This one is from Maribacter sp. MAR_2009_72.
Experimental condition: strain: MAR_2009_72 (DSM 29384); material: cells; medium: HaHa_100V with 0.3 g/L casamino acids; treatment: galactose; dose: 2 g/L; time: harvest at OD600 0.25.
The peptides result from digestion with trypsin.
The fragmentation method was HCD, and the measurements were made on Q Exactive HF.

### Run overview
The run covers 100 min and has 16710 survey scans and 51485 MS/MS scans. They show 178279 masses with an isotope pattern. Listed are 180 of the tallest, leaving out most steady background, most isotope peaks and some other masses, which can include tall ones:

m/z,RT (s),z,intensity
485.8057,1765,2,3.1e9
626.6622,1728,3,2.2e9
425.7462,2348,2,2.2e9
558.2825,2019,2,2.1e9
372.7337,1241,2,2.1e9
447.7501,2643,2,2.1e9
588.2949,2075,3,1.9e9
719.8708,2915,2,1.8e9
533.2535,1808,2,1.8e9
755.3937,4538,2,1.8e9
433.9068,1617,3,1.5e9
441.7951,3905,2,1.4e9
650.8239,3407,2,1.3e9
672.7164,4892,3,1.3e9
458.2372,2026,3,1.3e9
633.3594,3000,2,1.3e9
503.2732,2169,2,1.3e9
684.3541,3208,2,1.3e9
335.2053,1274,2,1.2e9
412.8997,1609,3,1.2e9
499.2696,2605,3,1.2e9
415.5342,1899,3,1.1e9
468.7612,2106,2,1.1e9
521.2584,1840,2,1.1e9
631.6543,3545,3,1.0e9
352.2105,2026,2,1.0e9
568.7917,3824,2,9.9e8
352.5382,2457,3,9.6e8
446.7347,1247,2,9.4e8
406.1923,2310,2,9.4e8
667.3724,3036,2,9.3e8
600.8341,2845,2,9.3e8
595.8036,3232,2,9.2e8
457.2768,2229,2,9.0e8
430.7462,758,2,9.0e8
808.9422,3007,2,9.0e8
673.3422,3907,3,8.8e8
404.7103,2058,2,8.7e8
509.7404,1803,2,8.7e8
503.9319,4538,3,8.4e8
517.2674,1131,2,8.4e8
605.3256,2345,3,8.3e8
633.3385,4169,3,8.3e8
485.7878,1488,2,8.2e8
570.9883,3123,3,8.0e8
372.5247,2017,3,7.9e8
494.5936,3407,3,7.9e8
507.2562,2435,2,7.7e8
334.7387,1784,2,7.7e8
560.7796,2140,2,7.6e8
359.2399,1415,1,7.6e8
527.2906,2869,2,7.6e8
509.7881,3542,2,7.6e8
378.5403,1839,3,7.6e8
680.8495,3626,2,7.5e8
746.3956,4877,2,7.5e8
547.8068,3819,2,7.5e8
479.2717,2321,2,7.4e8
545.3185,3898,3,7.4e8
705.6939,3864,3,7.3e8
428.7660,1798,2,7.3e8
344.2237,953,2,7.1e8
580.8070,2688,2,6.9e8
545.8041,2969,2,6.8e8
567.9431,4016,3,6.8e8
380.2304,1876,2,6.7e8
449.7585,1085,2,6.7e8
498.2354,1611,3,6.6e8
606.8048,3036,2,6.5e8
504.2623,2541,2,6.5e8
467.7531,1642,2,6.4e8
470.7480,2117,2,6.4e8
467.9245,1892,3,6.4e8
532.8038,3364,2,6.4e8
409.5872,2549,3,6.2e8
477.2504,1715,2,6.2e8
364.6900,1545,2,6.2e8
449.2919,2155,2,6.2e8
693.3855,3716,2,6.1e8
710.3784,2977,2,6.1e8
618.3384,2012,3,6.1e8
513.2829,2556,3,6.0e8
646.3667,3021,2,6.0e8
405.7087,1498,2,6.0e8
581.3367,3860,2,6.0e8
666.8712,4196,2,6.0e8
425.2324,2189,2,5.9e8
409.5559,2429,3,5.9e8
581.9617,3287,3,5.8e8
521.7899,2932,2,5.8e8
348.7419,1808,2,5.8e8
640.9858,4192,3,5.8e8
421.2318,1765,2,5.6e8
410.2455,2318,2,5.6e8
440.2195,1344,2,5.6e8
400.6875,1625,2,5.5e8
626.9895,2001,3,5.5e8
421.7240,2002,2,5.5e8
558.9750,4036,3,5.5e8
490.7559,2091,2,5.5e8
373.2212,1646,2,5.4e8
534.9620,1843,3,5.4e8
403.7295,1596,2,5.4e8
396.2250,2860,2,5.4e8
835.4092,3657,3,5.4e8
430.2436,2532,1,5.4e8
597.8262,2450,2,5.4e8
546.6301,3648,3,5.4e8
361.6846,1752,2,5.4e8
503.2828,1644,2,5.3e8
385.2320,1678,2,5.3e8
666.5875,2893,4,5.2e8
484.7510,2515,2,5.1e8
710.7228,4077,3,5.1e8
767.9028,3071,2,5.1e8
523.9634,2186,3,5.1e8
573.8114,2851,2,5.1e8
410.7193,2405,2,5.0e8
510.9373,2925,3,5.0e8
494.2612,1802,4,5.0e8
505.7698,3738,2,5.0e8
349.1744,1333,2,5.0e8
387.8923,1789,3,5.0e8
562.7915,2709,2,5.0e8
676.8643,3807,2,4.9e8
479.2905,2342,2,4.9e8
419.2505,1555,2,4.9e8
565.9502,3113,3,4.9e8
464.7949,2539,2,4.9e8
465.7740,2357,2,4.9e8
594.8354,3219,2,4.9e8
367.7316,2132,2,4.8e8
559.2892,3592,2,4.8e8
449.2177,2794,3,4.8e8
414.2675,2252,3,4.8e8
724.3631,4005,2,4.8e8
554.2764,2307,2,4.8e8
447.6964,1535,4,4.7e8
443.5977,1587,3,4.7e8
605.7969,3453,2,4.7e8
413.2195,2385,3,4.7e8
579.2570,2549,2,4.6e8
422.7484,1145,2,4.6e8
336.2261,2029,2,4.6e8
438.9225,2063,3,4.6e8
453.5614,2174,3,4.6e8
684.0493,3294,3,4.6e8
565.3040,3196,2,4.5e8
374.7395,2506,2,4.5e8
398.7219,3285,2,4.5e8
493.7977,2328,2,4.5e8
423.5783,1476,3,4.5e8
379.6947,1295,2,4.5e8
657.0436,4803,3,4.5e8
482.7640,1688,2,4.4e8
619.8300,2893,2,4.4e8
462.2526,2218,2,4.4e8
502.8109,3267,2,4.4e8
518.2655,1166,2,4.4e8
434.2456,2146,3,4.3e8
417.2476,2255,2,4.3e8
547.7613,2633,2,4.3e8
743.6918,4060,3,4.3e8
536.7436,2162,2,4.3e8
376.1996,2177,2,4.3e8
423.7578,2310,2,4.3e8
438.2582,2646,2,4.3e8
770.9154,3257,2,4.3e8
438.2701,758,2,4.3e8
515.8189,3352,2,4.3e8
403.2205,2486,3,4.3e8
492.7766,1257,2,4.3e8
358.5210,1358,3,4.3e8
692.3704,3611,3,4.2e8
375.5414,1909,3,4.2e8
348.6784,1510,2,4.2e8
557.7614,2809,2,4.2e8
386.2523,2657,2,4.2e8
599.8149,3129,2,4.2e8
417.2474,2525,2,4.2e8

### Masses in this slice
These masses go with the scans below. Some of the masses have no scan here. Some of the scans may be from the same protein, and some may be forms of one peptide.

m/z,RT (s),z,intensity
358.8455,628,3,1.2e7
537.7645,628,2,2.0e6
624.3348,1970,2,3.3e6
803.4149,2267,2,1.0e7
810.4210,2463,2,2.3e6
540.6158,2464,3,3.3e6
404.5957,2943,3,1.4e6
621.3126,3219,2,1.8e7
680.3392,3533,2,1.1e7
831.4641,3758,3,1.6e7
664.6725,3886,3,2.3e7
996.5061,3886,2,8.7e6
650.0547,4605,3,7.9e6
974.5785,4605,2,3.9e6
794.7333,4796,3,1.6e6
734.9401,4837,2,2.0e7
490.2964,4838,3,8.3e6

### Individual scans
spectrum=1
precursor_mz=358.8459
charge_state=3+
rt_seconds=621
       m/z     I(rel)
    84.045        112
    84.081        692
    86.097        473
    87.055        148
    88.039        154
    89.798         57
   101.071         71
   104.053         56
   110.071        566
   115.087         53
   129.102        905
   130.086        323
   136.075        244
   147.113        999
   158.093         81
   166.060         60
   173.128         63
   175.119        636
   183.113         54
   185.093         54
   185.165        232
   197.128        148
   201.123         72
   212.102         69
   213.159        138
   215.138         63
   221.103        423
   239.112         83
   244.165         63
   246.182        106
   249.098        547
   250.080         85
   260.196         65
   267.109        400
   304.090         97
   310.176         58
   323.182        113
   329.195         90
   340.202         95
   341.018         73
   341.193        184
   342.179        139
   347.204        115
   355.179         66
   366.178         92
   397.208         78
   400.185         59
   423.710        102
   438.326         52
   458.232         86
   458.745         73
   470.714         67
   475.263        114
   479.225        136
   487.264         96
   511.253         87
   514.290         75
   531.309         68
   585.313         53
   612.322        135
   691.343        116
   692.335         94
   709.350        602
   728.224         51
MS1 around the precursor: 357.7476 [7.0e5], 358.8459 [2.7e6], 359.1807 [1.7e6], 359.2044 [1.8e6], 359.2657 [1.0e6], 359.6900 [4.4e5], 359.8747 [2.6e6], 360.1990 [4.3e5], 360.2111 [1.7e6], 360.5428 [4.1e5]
Shortlist:
1) VEHPTNSYK (confidence 99%)
Assigned peaks: 147.113 = y_1, 310.176 = y_2, 397.208 = y_3, 511.253 = y_4, 709.350 = y_6, 355.179 = y_6++, 423.710 = y_7++, 366.178 = b_3, 129.102 = y_1-H2O, 130.086 = y_1-NH3, 691.343 = y_6-H2O, 479.225 = y_8-H2O++, 201.123 = a_2, 400.185 = internal PTNS, 84.045 = immonium E-H2O, 84.081 = immonium K-NH3, 87.055 = immonium N, 110.071 = immonium H, 136.075 = immonium Y

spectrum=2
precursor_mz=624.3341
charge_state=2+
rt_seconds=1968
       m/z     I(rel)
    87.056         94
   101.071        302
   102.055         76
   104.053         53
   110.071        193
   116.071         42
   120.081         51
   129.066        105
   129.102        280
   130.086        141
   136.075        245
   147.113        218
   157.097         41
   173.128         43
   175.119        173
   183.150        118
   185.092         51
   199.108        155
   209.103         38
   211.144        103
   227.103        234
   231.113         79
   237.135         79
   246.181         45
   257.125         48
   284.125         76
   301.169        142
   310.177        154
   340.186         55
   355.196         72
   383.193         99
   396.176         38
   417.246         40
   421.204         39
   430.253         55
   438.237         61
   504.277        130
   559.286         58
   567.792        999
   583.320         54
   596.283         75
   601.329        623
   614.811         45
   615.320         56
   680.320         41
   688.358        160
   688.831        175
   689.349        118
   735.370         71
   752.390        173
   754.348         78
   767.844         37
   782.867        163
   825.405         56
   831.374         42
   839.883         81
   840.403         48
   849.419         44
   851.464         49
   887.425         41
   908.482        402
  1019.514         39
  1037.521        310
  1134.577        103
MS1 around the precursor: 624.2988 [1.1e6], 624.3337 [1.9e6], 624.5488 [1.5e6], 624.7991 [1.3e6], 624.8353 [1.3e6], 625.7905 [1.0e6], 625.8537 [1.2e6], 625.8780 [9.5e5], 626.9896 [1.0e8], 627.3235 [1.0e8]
Shortlist:
1) IPEGVQSVQYK (confidence 99%)
Assigned peaks: 147.113 = y_1, 310.177 = y_2, 438.237 = y_3, 752.390 = y_6, 851.464 = y_7, 908.482 = y_8, 1037.521 = y_9, 1134.577 = y_10, 567.792 = y_10++, 211.144 = b_2, 340.186 = b_3, 129.102 = y_1-H2O, 130.086 = y_1-NH3, 421.204 = y_3-NH3, 735.370 = y_6-NH3, 1019.514 = y_9-H2O, 183.150 = a_2, 157.097 = internal GV, 199.108 = internal PE-CO, 227.103 = internal PE, 284.125 = internal PEG, 383.193 = internal PEGV, 101.071 = immonium Q, 102.055 = immonium E, 136.075 = immonium Y

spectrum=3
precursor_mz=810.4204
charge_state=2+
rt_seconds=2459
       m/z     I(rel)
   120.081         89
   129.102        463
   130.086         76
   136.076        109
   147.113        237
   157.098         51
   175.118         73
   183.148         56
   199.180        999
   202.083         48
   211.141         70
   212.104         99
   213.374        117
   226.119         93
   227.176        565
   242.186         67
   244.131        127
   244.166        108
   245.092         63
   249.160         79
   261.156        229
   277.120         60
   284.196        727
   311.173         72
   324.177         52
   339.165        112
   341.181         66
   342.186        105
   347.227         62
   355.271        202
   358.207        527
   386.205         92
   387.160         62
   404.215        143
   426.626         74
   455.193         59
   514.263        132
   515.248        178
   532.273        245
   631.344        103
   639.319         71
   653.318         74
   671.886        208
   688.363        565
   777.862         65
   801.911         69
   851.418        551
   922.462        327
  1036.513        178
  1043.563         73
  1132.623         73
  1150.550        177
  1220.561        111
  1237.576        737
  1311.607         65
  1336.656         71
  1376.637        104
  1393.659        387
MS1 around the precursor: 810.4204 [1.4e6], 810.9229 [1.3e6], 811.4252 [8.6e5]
Shortlist:
1) IIGVSNNAYGVQE[Methyl]NK (confidence 90%)
Assigned peaks: 147.113 = y_1, 261.156 = y_2, 404.215 = y_3, 532.273 = y_4, 631.344 = y_5, 688.363 = y_6, 851.418 = y_7, 922.462 = y_8, 1036.513 = y_9, 1150.550 = y_10, 1237.576 = y_11, 1336.656 = y_12, 1393.659 = y_13, 227.176 = b_2, 284.196 = b_3, 129.102 = y_1-H2O, 130.086 = y_1-NH3, 244.131 = y_2-NH3, 386.205 = y_3-H2O, 514.263 = y_4-H2O, 515.248 = y_4-NH3, 1220.561 = y_11-NH3, 1376.637 = y_13-NH3, 199.180 = a_2, 801.911 = prec-NH3++, 157.098 = internal GV, 202.083 = internal SN, 387.160 = internal SNNA, 136.076 = immonium Y

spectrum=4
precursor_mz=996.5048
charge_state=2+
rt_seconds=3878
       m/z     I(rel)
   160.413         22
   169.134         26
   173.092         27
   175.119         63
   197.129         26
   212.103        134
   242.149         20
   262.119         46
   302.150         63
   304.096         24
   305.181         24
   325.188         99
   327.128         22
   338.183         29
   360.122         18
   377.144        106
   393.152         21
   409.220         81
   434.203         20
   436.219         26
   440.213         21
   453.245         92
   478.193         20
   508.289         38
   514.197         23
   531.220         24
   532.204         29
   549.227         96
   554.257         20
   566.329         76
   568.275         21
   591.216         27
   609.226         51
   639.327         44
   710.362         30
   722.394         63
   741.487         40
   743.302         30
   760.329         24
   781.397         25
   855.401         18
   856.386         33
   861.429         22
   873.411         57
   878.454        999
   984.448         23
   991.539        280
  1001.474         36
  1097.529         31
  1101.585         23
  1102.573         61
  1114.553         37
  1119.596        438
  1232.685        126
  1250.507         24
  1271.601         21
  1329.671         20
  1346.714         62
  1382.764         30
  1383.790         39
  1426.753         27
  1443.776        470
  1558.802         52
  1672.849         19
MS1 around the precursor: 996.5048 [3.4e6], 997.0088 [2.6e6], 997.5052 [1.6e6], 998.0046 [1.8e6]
Shortlist:
1) ATFNDPNIQIPAAMVAYR (confidence 99%)
Assigned peaks: 175.119 = y_1, 338.183 = y_2, 409.220 = y_3, 508.289 = y_4, 639.327 = y_5, 710.362 = y_6, 781.397 = y_7, 878.454 = y_8, 991.539 = y_9, 1119.596 = y_10, 1232.685 = y_11, 1346.714 = y_12, 1443.776 = y_13, 722.394 = y_13++, 1558.802 = y_14, 1672.849 = y_15, 173.092 = b_2, 434.203 = b_4, 549.227 = b_5, 760.329 = b_7, 873.411 = b_8, 1001.474 = b_9, 1114.553 = b_10, 861.429 = y_8-NH3, 1102.573 = y_10-NH3, 1426.753 = y_13-NH3, 302.150 = b_3-H2O, 531.220 = b_5-H2O, 532.204 = b_5-NH3, 743.302 = b_7-NH3, 855.401 = b_8-H2O, 856.386 = b_8-NH3, 984.448 = b_9-NH3, 1097.529 = b_10-NH3, 212.103 = internal PN, 242.149 = internal IQ, 262.119 = internal FN, 325.188 = internal PNI, 327.128 = internal NDP, 377.144 = internal FND, 440.213 = internal DPNI, 453.245 = internal PNIQ, 478.193 = internal TFND, 566.329 = internal PNIQI

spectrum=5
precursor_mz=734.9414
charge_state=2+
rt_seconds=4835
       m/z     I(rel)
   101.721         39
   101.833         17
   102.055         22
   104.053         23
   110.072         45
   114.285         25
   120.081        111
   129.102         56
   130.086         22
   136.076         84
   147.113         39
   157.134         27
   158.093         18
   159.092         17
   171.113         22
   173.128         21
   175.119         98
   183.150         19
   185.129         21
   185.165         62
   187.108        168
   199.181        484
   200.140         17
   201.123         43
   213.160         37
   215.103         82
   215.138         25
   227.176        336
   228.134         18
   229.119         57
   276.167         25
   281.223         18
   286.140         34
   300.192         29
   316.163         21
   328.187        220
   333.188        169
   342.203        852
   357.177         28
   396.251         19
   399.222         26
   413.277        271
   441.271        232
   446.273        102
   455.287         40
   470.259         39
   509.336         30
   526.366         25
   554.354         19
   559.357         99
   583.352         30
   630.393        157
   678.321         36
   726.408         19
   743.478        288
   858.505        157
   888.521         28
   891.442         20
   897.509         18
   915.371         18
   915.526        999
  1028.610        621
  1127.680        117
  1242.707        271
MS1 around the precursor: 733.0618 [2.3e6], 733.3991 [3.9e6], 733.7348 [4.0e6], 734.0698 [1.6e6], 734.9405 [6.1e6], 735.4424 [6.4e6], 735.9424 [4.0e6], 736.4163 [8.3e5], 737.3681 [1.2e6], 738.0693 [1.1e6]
Shortlist:
1) LLDVIGDLALIGTR (confidence 99%)
Assigned peaks: 175.119 = y_1, 276.167 = y_2, 333.188 = y_3, 446.273 = y_4, 559.357 = y_5, 630.393 = y_6, 743.478 = y_7, 858.505 = y_8, 915.526 = y_9, 1028.610 = y_10, 1127.680 = y_11, 1242.707 = y_12, 227.176 = b_2, 342.203 = b_3, 441.271 = b_4, 554.354 = b_5, 726.408 = b_7, 158.093 = y_1-NH3, 316.163 = y_3-NH3, 897.509 = y_9-H2O, 199.181 = a_2, 413.277 = a_4, 157.134 = internal LA-CO, 171.113 = internal IG, 185.129 = internal LA, 185.165 = internal VI-CO, 187.108 = internal DV-CO, 201.123 = internal LD-CO, 213.160 = internal VI, 215.103 = internal DV, 229.119 = internal LD, 286.140 = internal IGD, 328.187 = internal LDV, 357.177 = internal GDLA, 399.222 = internal IGDL

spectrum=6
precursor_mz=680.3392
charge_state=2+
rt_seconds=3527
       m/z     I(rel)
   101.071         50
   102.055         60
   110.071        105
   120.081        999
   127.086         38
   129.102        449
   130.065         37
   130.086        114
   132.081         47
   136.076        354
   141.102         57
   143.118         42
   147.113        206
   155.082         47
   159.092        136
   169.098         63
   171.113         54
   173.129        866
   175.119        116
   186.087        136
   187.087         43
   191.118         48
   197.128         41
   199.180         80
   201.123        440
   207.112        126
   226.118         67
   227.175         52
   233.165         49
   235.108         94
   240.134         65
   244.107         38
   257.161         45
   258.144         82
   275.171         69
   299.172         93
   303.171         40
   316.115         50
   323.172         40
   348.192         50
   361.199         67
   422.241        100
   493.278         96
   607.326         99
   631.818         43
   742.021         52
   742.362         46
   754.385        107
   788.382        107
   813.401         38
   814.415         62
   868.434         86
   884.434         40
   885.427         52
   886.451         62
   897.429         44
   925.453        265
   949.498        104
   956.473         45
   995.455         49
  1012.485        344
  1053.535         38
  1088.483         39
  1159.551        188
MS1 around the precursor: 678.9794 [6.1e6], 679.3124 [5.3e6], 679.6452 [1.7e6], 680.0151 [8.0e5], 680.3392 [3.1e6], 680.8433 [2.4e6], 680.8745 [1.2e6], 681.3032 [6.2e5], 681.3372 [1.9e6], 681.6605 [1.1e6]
Shortlist:
1) SLFSGNFNAFQK (confidence 99%)
Assigned peaks: 147.113 = y_1, 275.171 = y_2, 422.241 = y_3, 493.278 = y_4, 607.326 = y_5, 754.385 = y_6, 868.434 = y_7, 925.453 = y_8, 1012.485 = y_9, 1159.551 = y_10, 201.123 = b_2, 348.192 = b_3, 129.102 = y_1-H2O, 130.086 = y_1-NH3, 257.161 = y_2-H2O, 258.144 = y_2-NH3, 995.455 = y_9-NH3, 173.129 = a_2, 186.087 = internal NA, 207.112 = internal FS-CO, 235.108 = internal FS, 101.071 = immonium Q, 120.081 = immonium F

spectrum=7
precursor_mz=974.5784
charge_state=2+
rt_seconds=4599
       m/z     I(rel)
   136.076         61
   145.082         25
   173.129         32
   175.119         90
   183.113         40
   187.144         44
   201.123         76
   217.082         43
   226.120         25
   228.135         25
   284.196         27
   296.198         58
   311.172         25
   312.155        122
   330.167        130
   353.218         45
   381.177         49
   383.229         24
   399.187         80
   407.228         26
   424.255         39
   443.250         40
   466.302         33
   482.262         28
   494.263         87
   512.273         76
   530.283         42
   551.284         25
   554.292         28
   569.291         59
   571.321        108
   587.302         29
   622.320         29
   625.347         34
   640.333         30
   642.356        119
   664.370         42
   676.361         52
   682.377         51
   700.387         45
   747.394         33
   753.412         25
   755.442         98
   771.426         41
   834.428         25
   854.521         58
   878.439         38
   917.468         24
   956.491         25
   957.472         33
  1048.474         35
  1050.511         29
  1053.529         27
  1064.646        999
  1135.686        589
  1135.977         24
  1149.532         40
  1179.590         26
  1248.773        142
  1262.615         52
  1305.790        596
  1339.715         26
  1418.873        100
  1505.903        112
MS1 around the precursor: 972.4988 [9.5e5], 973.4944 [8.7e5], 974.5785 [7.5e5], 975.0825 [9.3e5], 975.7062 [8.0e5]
Shortlist:
1) LSELSIGIAPLVIAPAVER (confidence 99%)
Source protein: Enoyl-CoA hydratase/isomerase family protein (V1I91_04690, A0ABU7IQV7, Maribacter cobaltidurans)
Assigned peaks: 175.119 = y_1, 571.321 = y_5, 642.356 = y_6, 755.442 = y_7, 1064.646 = y_10, 1135.686 = y_11, 1248.773 = y_12, 1305.790 = y_13, 1418.873 = y_14, 1505.903 = y_15, 201.123 = b_2, 330.167 = b_3, 443.250 = b_4, 530.283 = b_5, 700.387 = b_7, 554.292 = y_5-NH3, 183.113 = b_2-H2O, 312.155 = b_3-H2O, 512.273 = b_5-H2O, 682.377 = b_7-H2O, 173.129 = a_2, 217.082 = internal SE, 284.196 = internal IGI, 353.218 = internal IAPA

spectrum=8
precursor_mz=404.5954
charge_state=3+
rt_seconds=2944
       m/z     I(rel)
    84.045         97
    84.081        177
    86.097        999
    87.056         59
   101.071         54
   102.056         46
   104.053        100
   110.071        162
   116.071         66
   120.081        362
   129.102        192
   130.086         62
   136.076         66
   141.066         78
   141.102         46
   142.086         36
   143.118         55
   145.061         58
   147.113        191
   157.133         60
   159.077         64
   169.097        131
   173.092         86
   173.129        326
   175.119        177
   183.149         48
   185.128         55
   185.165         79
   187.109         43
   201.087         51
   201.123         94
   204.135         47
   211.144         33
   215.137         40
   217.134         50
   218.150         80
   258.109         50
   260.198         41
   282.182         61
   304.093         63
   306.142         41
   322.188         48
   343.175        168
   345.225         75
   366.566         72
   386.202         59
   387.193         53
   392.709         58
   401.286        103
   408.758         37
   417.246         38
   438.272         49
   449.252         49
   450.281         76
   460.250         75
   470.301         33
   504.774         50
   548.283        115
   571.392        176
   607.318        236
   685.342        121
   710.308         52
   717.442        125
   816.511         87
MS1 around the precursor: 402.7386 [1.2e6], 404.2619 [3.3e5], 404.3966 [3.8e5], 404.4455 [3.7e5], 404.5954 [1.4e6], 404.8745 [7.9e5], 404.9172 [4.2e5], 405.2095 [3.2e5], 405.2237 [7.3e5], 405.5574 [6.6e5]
Shortlist:
1) LPAIVGPIFRK via the M+1 peak (confidence 80%)
Assigned peaks: 147.113 = y_1, 450.281 = y_3, 717.442 = y_6, 816.511 = y_7, 408.758 = y_7++, 366.566 = y_10+++, 211.144 = b_2, 282.182 = b_3, 129.102 = y_1-H2O, 130.086 = y_1-NH3, 217.134 = y_3-NH3++, 183.149 = a_2, 438.272 = internal PAIVG, 84.081 = immonium K-NH3, 86.097 = immonium L/I, 120.081 = immonium F

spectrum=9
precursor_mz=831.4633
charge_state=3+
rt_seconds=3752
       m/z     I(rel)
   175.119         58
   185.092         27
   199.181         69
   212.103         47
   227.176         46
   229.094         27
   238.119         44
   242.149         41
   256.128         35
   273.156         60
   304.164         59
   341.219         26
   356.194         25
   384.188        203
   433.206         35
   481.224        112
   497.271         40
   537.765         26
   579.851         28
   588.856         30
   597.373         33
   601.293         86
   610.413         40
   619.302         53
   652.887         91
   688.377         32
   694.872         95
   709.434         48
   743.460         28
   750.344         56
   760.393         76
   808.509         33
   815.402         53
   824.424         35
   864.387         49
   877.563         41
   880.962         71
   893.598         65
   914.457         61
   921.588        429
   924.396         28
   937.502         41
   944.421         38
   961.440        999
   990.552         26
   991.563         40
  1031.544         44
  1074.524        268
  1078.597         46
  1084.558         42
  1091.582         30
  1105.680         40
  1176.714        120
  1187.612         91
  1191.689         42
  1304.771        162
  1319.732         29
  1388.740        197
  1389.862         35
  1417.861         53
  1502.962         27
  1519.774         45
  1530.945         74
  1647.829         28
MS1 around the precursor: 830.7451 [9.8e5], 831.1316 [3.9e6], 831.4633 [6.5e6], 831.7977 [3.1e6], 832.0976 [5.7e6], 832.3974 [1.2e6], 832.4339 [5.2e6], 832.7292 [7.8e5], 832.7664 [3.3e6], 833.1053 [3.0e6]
Shortlist:
1) LLNIRPTIPSAQILPNMSVEER via the M+1 peak (confidence 99%)
Assigned peaks: 175.119 = y_1, 304.164 = y_2, 433.206 = y_3, 619.302 = y_5, 750.344 = y_6, 864.387 = y_7, 961.440 = y_8, 481.224 = y_8++, 1074.524 = y_9, 537.765 = y_9++, 1187.612 = y_10, 227.176 = b_2, 341.219 = b_3, 610.413 = b_5, 808.509 = b_7, 921.588 = b_8, 1105.680 = b_10, 1176.714 = b_11, 588.856 = b_11++, 1304.771 = b_12, 652.887 = b_12++, 1417.861 = b_13, 709.434 = b_13++, 1530.945 = b_14, 601.293 = y_5-H2O, 944.421 = y_8-NH3, 579.851 = b_11-H2O++, 199.181 = a_2, 893.598 = a_8, 1389.862 = a_13, 185.092 = internal PS, 212.103 = internal PN, 238.119 = internal PSA-H2O, 242.149 = internal QI, 256.128 = internal PSA, 384.188 = internal PSAQ, 497.271 = internal PSAQI

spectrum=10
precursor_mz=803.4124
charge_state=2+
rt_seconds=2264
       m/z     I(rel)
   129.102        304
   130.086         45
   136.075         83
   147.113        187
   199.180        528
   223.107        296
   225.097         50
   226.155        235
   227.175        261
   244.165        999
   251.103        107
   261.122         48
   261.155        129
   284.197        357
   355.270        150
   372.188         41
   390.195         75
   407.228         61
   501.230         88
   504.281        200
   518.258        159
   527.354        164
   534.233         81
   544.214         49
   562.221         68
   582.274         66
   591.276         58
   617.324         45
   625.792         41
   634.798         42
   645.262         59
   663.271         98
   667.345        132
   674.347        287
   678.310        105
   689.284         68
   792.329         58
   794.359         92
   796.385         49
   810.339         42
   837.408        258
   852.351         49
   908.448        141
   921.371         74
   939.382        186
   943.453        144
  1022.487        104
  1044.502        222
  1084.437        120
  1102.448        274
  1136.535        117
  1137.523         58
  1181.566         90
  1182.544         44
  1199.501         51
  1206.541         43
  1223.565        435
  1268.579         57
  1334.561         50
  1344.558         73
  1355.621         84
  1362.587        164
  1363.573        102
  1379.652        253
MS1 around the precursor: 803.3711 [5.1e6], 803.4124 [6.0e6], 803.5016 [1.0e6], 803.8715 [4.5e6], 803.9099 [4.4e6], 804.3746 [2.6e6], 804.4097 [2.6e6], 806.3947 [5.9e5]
Against scan 3, the neutral mass is about 14.02 Da lighter. Shared peaks include that scan's b_2, b_3, y_1 and y_2. Shifted by that mass: that scan's y_3 to 390.195, y_4 to 518.258, y_5 to 617.324, y_6 to 674.347, y_7 to 837.408.
Shortlist:
1) IIGVSNNAYGVQENK (confidence 99%)
Assigned peaks: 147.113 = y_1, 261.155 = y_2, 390.195 = y_3, 518.258 = y_4, 617.324 = y_5, 674.347 = y_6, 837.408 = y_7, 908.448 = y_8, 1022.487 = y_9, 1136.535 = y_10, 1223.565 = y_11, 1379.652 = y_13, 227.175 = b_2, 284.197 = b_3, 129.102 = y_1-H2O, 130.086 = y_1-NH3, 372.188 = y_3-H2O, 501.230 = y_4-NH3, 1206.541 = y_11-NH3, 199.180 = a_2, 136.075 = immonium Y
Probable co-eluting peptide: SYSSHTFEYPYPK, charge 2, m/z 803.36; its peaks: 244.165 = y_2, 251.103 = b_2, 407.228 = y_3, 504.281 = y_4, 562.221 = b_5, 663.271 = b_6, 667.345 = y_5, 796.385 = y_6, 810.339 = b_7, 939.382 = b_8, 943.453 = y_7, 1044.502 = y_8, 1102.448 = b_9, 1181.566 = y_9, 1199.501 = b_10, 1355.621 = y_11

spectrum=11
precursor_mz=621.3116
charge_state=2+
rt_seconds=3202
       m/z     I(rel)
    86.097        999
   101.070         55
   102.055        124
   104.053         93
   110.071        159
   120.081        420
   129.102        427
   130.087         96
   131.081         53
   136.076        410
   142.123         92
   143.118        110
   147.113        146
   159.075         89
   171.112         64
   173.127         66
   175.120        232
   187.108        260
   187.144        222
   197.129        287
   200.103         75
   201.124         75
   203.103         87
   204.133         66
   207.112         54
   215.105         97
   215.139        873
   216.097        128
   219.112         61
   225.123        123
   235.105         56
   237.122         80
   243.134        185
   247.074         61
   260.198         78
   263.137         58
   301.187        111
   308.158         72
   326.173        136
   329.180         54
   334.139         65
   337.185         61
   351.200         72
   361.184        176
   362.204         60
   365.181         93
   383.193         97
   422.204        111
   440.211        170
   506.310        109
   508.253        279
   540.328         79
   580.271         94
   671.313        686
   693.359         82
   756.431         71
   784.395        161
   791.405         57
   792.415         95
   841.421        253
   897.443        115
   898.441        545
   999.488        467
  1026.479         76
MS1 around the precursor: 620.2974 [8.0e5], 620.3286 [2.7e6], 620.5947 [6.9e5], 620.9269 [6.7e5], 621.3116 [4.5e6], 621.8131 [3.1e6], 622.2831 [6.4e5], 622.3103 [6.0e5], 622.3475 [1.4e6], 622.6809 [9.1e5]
Shortlist:
1) ELTGGIYFGER (confidence 99%)
Assigned peaks: 175.120 = y_1, 361.184 = y_3, 508.253 = y_4, 671.313 = y_5, 784.395 = y_6, 841.421 = y_7, 898.441 = y_8, 999.488 = y_9, 243.134 = b_2, 225.123 = b_2-H2O, 326.173 = b_3-H2O, 383.193 = b_4-H2O, 440.211 = b_5-H2O, 102.055 = a_1, 215.139 = a_2, 131.081 = internal TG-CO, 143.118 = internal GI-CO, 159.075 = internal TG, 171.112 = internal GI, 216.097 = internal TGG, 329.180 = internal LTGG, 334.139 = internal FGE, 86.097 = immonium L/I, 120.081 = immonium F, 136.076 = immonium Y

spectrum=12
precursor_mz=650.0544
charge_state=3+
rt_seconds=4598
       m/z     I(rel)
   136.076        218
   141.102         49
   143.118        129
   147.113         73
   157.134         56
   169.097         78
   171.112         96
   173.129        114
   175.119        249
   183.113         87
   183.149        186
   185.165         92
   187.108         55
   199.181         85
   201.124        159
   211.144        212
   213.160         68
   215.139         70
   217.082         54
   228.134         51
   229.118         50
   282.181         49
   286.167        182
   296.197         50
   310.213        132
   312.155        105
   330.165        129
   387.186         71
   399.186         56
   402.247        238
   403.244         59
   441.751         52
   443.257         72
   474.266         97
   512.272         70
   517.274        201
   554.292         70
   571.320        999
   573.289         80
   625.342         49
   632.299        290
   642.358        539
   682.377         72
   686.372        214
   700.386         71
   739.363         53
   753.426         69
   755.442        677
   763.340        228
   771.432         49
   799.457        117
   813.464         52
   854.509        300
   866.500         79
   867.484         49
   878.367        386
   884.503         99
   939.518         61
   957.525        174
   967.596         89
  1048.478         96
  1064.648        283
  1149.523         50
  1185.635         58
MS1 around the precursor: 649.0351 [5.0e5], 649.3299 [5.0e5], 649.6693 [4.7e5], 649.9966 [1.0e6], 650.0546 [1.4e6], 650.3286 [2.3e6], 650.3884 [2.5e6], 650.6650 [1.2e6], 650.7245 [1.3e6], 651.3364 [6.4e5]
The same neutral mass as scan 7, in a different charge state and at about the same time. Recurring here: scan 7's b_2, b_3, b_7, y_1, y_5, y_6, y_7 and y_10.
Shortlist:
1) LSELSIGIAPLVIAPAVER (confidence 99%)
Source protein: Enoyl-CoA hydratase/isomerase family protein (V1I91_04690, A0ABU7IQV7, Maribacter cobaltidurans)
Assigned peaks: 175.119 = y_1, 474.266 = y_4, 571.320 = y_5, 286.167 = y_5++, 642.358 = y_6, 755.442 = y_7, 854.509 = y_8, 967.596 = y_9, 1064.648 = y_10, 201.124 = b_2, 330.165 = b_3, 700.386 = b_7, 884.503 = b_9, 554.292 = y_5-NH3, 183.113 = b_2-H2O, 312.155 = b_3-H2O, 512.272 = b_5-H2O, 682.377 = b_7-H2O, 866.500 = b_9-H2O, 173.129 = a_2, 141.102 = internal AP-CO, 143.118 = internal IG-CO, 169.097 = internal AP, 171.112 = internal IG, 183.149 = internal PL-CO, 185.165 = internal LV-CO, 211.144 = internal PL, 213.160 = internal LV, 217.082 = internal SE, 229.118 = internal VE, 282.181 = internal IAP, 310.213 = internal PLV

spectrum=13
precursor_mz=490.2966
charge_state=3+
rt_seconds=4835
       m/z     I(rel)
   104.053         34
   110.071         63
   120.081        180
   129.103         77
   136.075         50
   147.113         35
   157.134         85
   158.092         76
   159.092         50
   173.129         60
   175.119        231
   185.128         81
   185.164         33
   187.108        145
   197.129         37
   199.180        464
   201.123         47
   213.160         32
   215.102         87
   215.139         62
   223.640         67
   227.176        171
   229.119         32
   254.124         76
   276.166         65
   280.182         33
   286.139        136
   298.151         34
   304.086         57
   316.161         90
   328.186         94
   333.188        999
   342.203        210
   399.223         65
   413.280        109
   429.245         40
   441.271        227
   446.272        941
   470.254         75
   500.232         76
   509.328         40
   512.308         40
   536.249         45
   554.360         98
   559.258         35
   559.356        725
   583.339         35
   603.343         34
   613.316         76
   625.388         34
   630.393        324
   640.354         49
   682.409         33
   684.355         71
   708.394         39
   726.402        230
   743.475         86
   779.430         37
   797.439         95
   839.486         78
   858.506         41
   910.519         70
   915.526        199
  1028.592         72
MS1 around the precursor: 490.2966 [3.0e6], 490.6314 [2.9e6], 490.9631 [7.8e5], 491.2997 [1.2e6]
Same neutral mass as scan 5, in a different charge state and at about the same time. The peaks in common include that scan's y_2, y_3, y_4, y_5, y_6, y_7, y_8 and y_9.
Shortlist:
1) LLDVIGDLALIGTR (confidence 99%)
Assigned peaks: 175.119 = y_1, 276.166 = y_2, 333.188 = y_3, 446.272 = y_4, 223.640 = y_4++, 559.356 = y_5, 280.182 = y_5++, 630.393 = y_6, 743.475 = y_7, 858.506 = y_8, 915.526 = y_9, 227.176 = b_2, 342.203 = b_3, 441.271 = b_4, 554.360 = b_5, 726.402 = b_7, 839.486 = b_8, 910.519 = b_9, 158.092 = y_1-NH3, 316.161 = y_3-NH3, 429.245 = y_4-NH3, 708.394 = b_7-H2O, 199.180 = a_2, 157.134 = internal LA-CO, 185.128 = internal LA, 185.164 = internal VI-CO, 187.108 = internal DV-CO, 201.123 = internal LD-CO, 213.160 = internal VI, 215.102 = internal DV, 229.119 = internal LD, 286.139 = internal IGD, 328.186 = internal LDV, 399.223 = internal IGDL

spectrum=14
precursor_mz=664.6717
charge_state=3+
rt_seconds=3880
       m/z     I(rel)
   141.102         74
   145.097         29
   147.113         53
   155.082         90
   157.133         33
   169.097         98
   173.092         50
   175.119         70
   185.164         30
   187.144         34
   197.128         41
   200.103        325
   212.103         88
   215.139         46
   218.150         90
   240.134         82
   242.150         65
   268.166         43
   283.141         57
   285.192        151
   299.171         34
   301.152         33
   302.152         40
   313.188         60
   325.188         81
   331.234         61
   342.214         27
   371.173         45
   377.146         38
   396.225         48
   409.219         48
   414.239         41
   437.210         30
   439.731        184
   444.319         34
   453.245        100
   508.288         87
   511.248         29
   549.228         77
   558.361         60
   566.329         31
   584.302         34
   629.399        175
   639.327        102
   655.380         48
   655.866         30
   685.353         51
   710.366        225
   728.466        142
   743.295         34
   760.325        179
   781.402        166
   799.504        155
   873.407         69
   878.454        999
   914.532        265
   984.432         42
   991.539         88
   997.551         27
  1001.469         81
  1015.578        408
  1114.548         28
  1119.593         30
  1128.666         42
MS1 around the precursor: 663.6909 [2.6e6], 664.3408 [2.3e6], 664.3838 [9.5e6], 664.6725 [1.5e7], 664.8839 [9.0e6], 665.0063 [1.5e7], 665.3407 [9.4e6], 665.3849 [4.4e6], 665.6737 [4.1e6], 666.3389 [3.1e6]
The same neutral mass as scan 4, in a different charge state and at about the same time. The peaks in common include scan 4's y_3, y_4, y_5, y_6, y_7, y_8, y_9 and y_10.
Shortlist:
1) ATFNDPNIQIPAAMVAYR (confidence 99%)
Assigned peaks: 175.119 = y_1, 409.219 = y_3, 508.288 = y_4, 639.327 = y_5, 710.366 = y_6, 781.402 = y_7, 878.454 = y_8, 439.731 = y_8++, 991.539 = y_9, 1119.593 = y_10, 173.092 = b_2, 549.228 = b_5, 760.325 = b_7, 873.407 = b_8, 1001.469 = b_9, 1114.548 = b_10, 155.082 = b_2-H2O, 302.152 = b_3-H2O, 743.295 = b_7-NH3, 984.432 = b_9-NH3, 145.097 = a_2, 141.102 = internal PA-CO, 169.097 = internal PA, 212.103 = internal PN, 240.134 = internal PAA, 242.150 = internal IQ, 325.188 = internal PNI, 371.173 = internal PAAM, 377.146 = internal FND, 453.245 = internal PNIQ, 566.329 = internal PNIQI
Probable co-eluting peptide: AGALTDAVANIIAK, charge 2, m/z 664.38; its peaks: 147.113 = y_1, 200.103 = b_3, 218.150 = y_2, 313.188 = b_4, 331.234 = y_3, 444.319 = y_4, 558.361 = y_5, 629.399 = y_6, 728.466 = y_7, 799.504 = y_8, 914.532 = y_9, 1015.578 = y_10, 1128.666 = y_11

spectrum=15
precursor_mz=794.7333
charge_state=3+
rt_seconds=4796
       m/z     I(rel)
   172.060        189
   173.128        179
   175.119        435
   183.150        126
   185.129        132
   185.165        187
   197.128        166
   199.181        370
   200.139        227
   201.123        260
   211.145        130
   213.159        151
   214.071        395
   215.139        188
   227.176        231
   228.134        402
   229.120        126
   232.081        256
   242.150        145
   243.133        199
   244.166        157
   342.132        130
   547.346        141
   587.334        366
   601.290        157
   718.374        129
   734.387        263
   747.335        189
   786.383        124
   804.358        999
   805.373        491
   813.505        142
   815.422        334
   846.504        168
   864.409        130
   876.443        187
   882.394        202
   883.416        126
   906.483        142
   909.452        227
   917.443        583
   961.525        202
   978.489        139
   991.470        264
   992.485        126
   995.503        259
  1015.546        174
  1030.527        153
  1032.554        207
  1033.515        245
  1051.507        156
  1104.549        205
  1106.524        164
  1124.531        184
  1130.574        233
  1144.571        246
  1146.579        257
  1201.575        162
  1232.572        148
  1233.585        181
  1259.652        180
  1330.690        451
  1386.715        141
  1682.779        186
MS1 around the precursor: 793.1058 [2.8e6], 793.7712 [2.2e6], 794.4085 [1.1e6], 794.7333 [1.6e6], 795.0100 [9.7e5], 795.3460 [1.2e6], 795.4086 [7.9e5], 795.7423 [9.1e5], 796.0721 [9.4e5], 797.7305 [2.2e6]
Shortlist:
1) QSYFDAGLLEINLLGSNANGER via the M+1 peak (confidence 90%)
Assigned peaks: 175.119 = y_1, 747.335 = y_7, 804.358 = y_8, 917.443 = y_9, 1030.527 = y_10, 1144.571 = y_11, 1386.715 = y_13, 882.394 = b_8, 1124.531 = b_10, 1106.524 = b_10-H2O, 242.150 = internal AGL

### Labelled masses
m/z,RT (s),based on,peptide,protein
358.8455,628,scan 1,VEHPTNSYK,-
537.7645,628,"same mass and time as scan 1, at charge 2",VEHPTNSYK,-
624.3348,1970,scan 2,IPEGVQSVQYK,-
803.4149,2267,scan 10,IIGVSNNAYGVQENK,-
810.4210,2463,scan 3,IIGVSNNAYGVQE[Methyl]NK,-
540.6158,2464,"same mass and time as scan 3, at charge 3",IIGVSNNAYGVQE[Methyl]NK,-
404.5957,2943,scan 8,LPAIVGPIFRK via the M+1 peak (uncertain),-
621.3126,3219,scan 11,ELTGGIYFGER,-
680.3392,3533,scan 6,SLFSGNFNAFQK,-
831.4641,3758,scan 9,LLNIRPTIPSAQILPNMSVEER via the M+1 peak,-
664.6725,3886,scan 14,ATFNDPNIQIPAAMVAYR,-
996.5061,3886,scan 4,ATFNDPNIQIPAAMVAYR,-
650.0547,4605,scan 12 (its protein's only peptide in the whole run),LSELSIGIAPLVIAPAVER,Enoyl-CoA hydratase/isomerase family protein (A0ABU7IQV7) (rests on one peptide)
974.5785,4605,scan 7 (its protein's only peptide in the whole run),LSELSIGIAPLVIAPAVER,Enoyl-CoA hydratase/isomerase family protein (A0ABU7IQV7) (rests on one peptide)
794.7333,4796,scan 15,QSYFDAGLLEINLLGSNANGER via the M+1 peak,-
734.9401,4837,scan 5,LLDVIGDLALIGTR,-
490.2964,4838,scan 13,LLDVIGDLALIGTR,-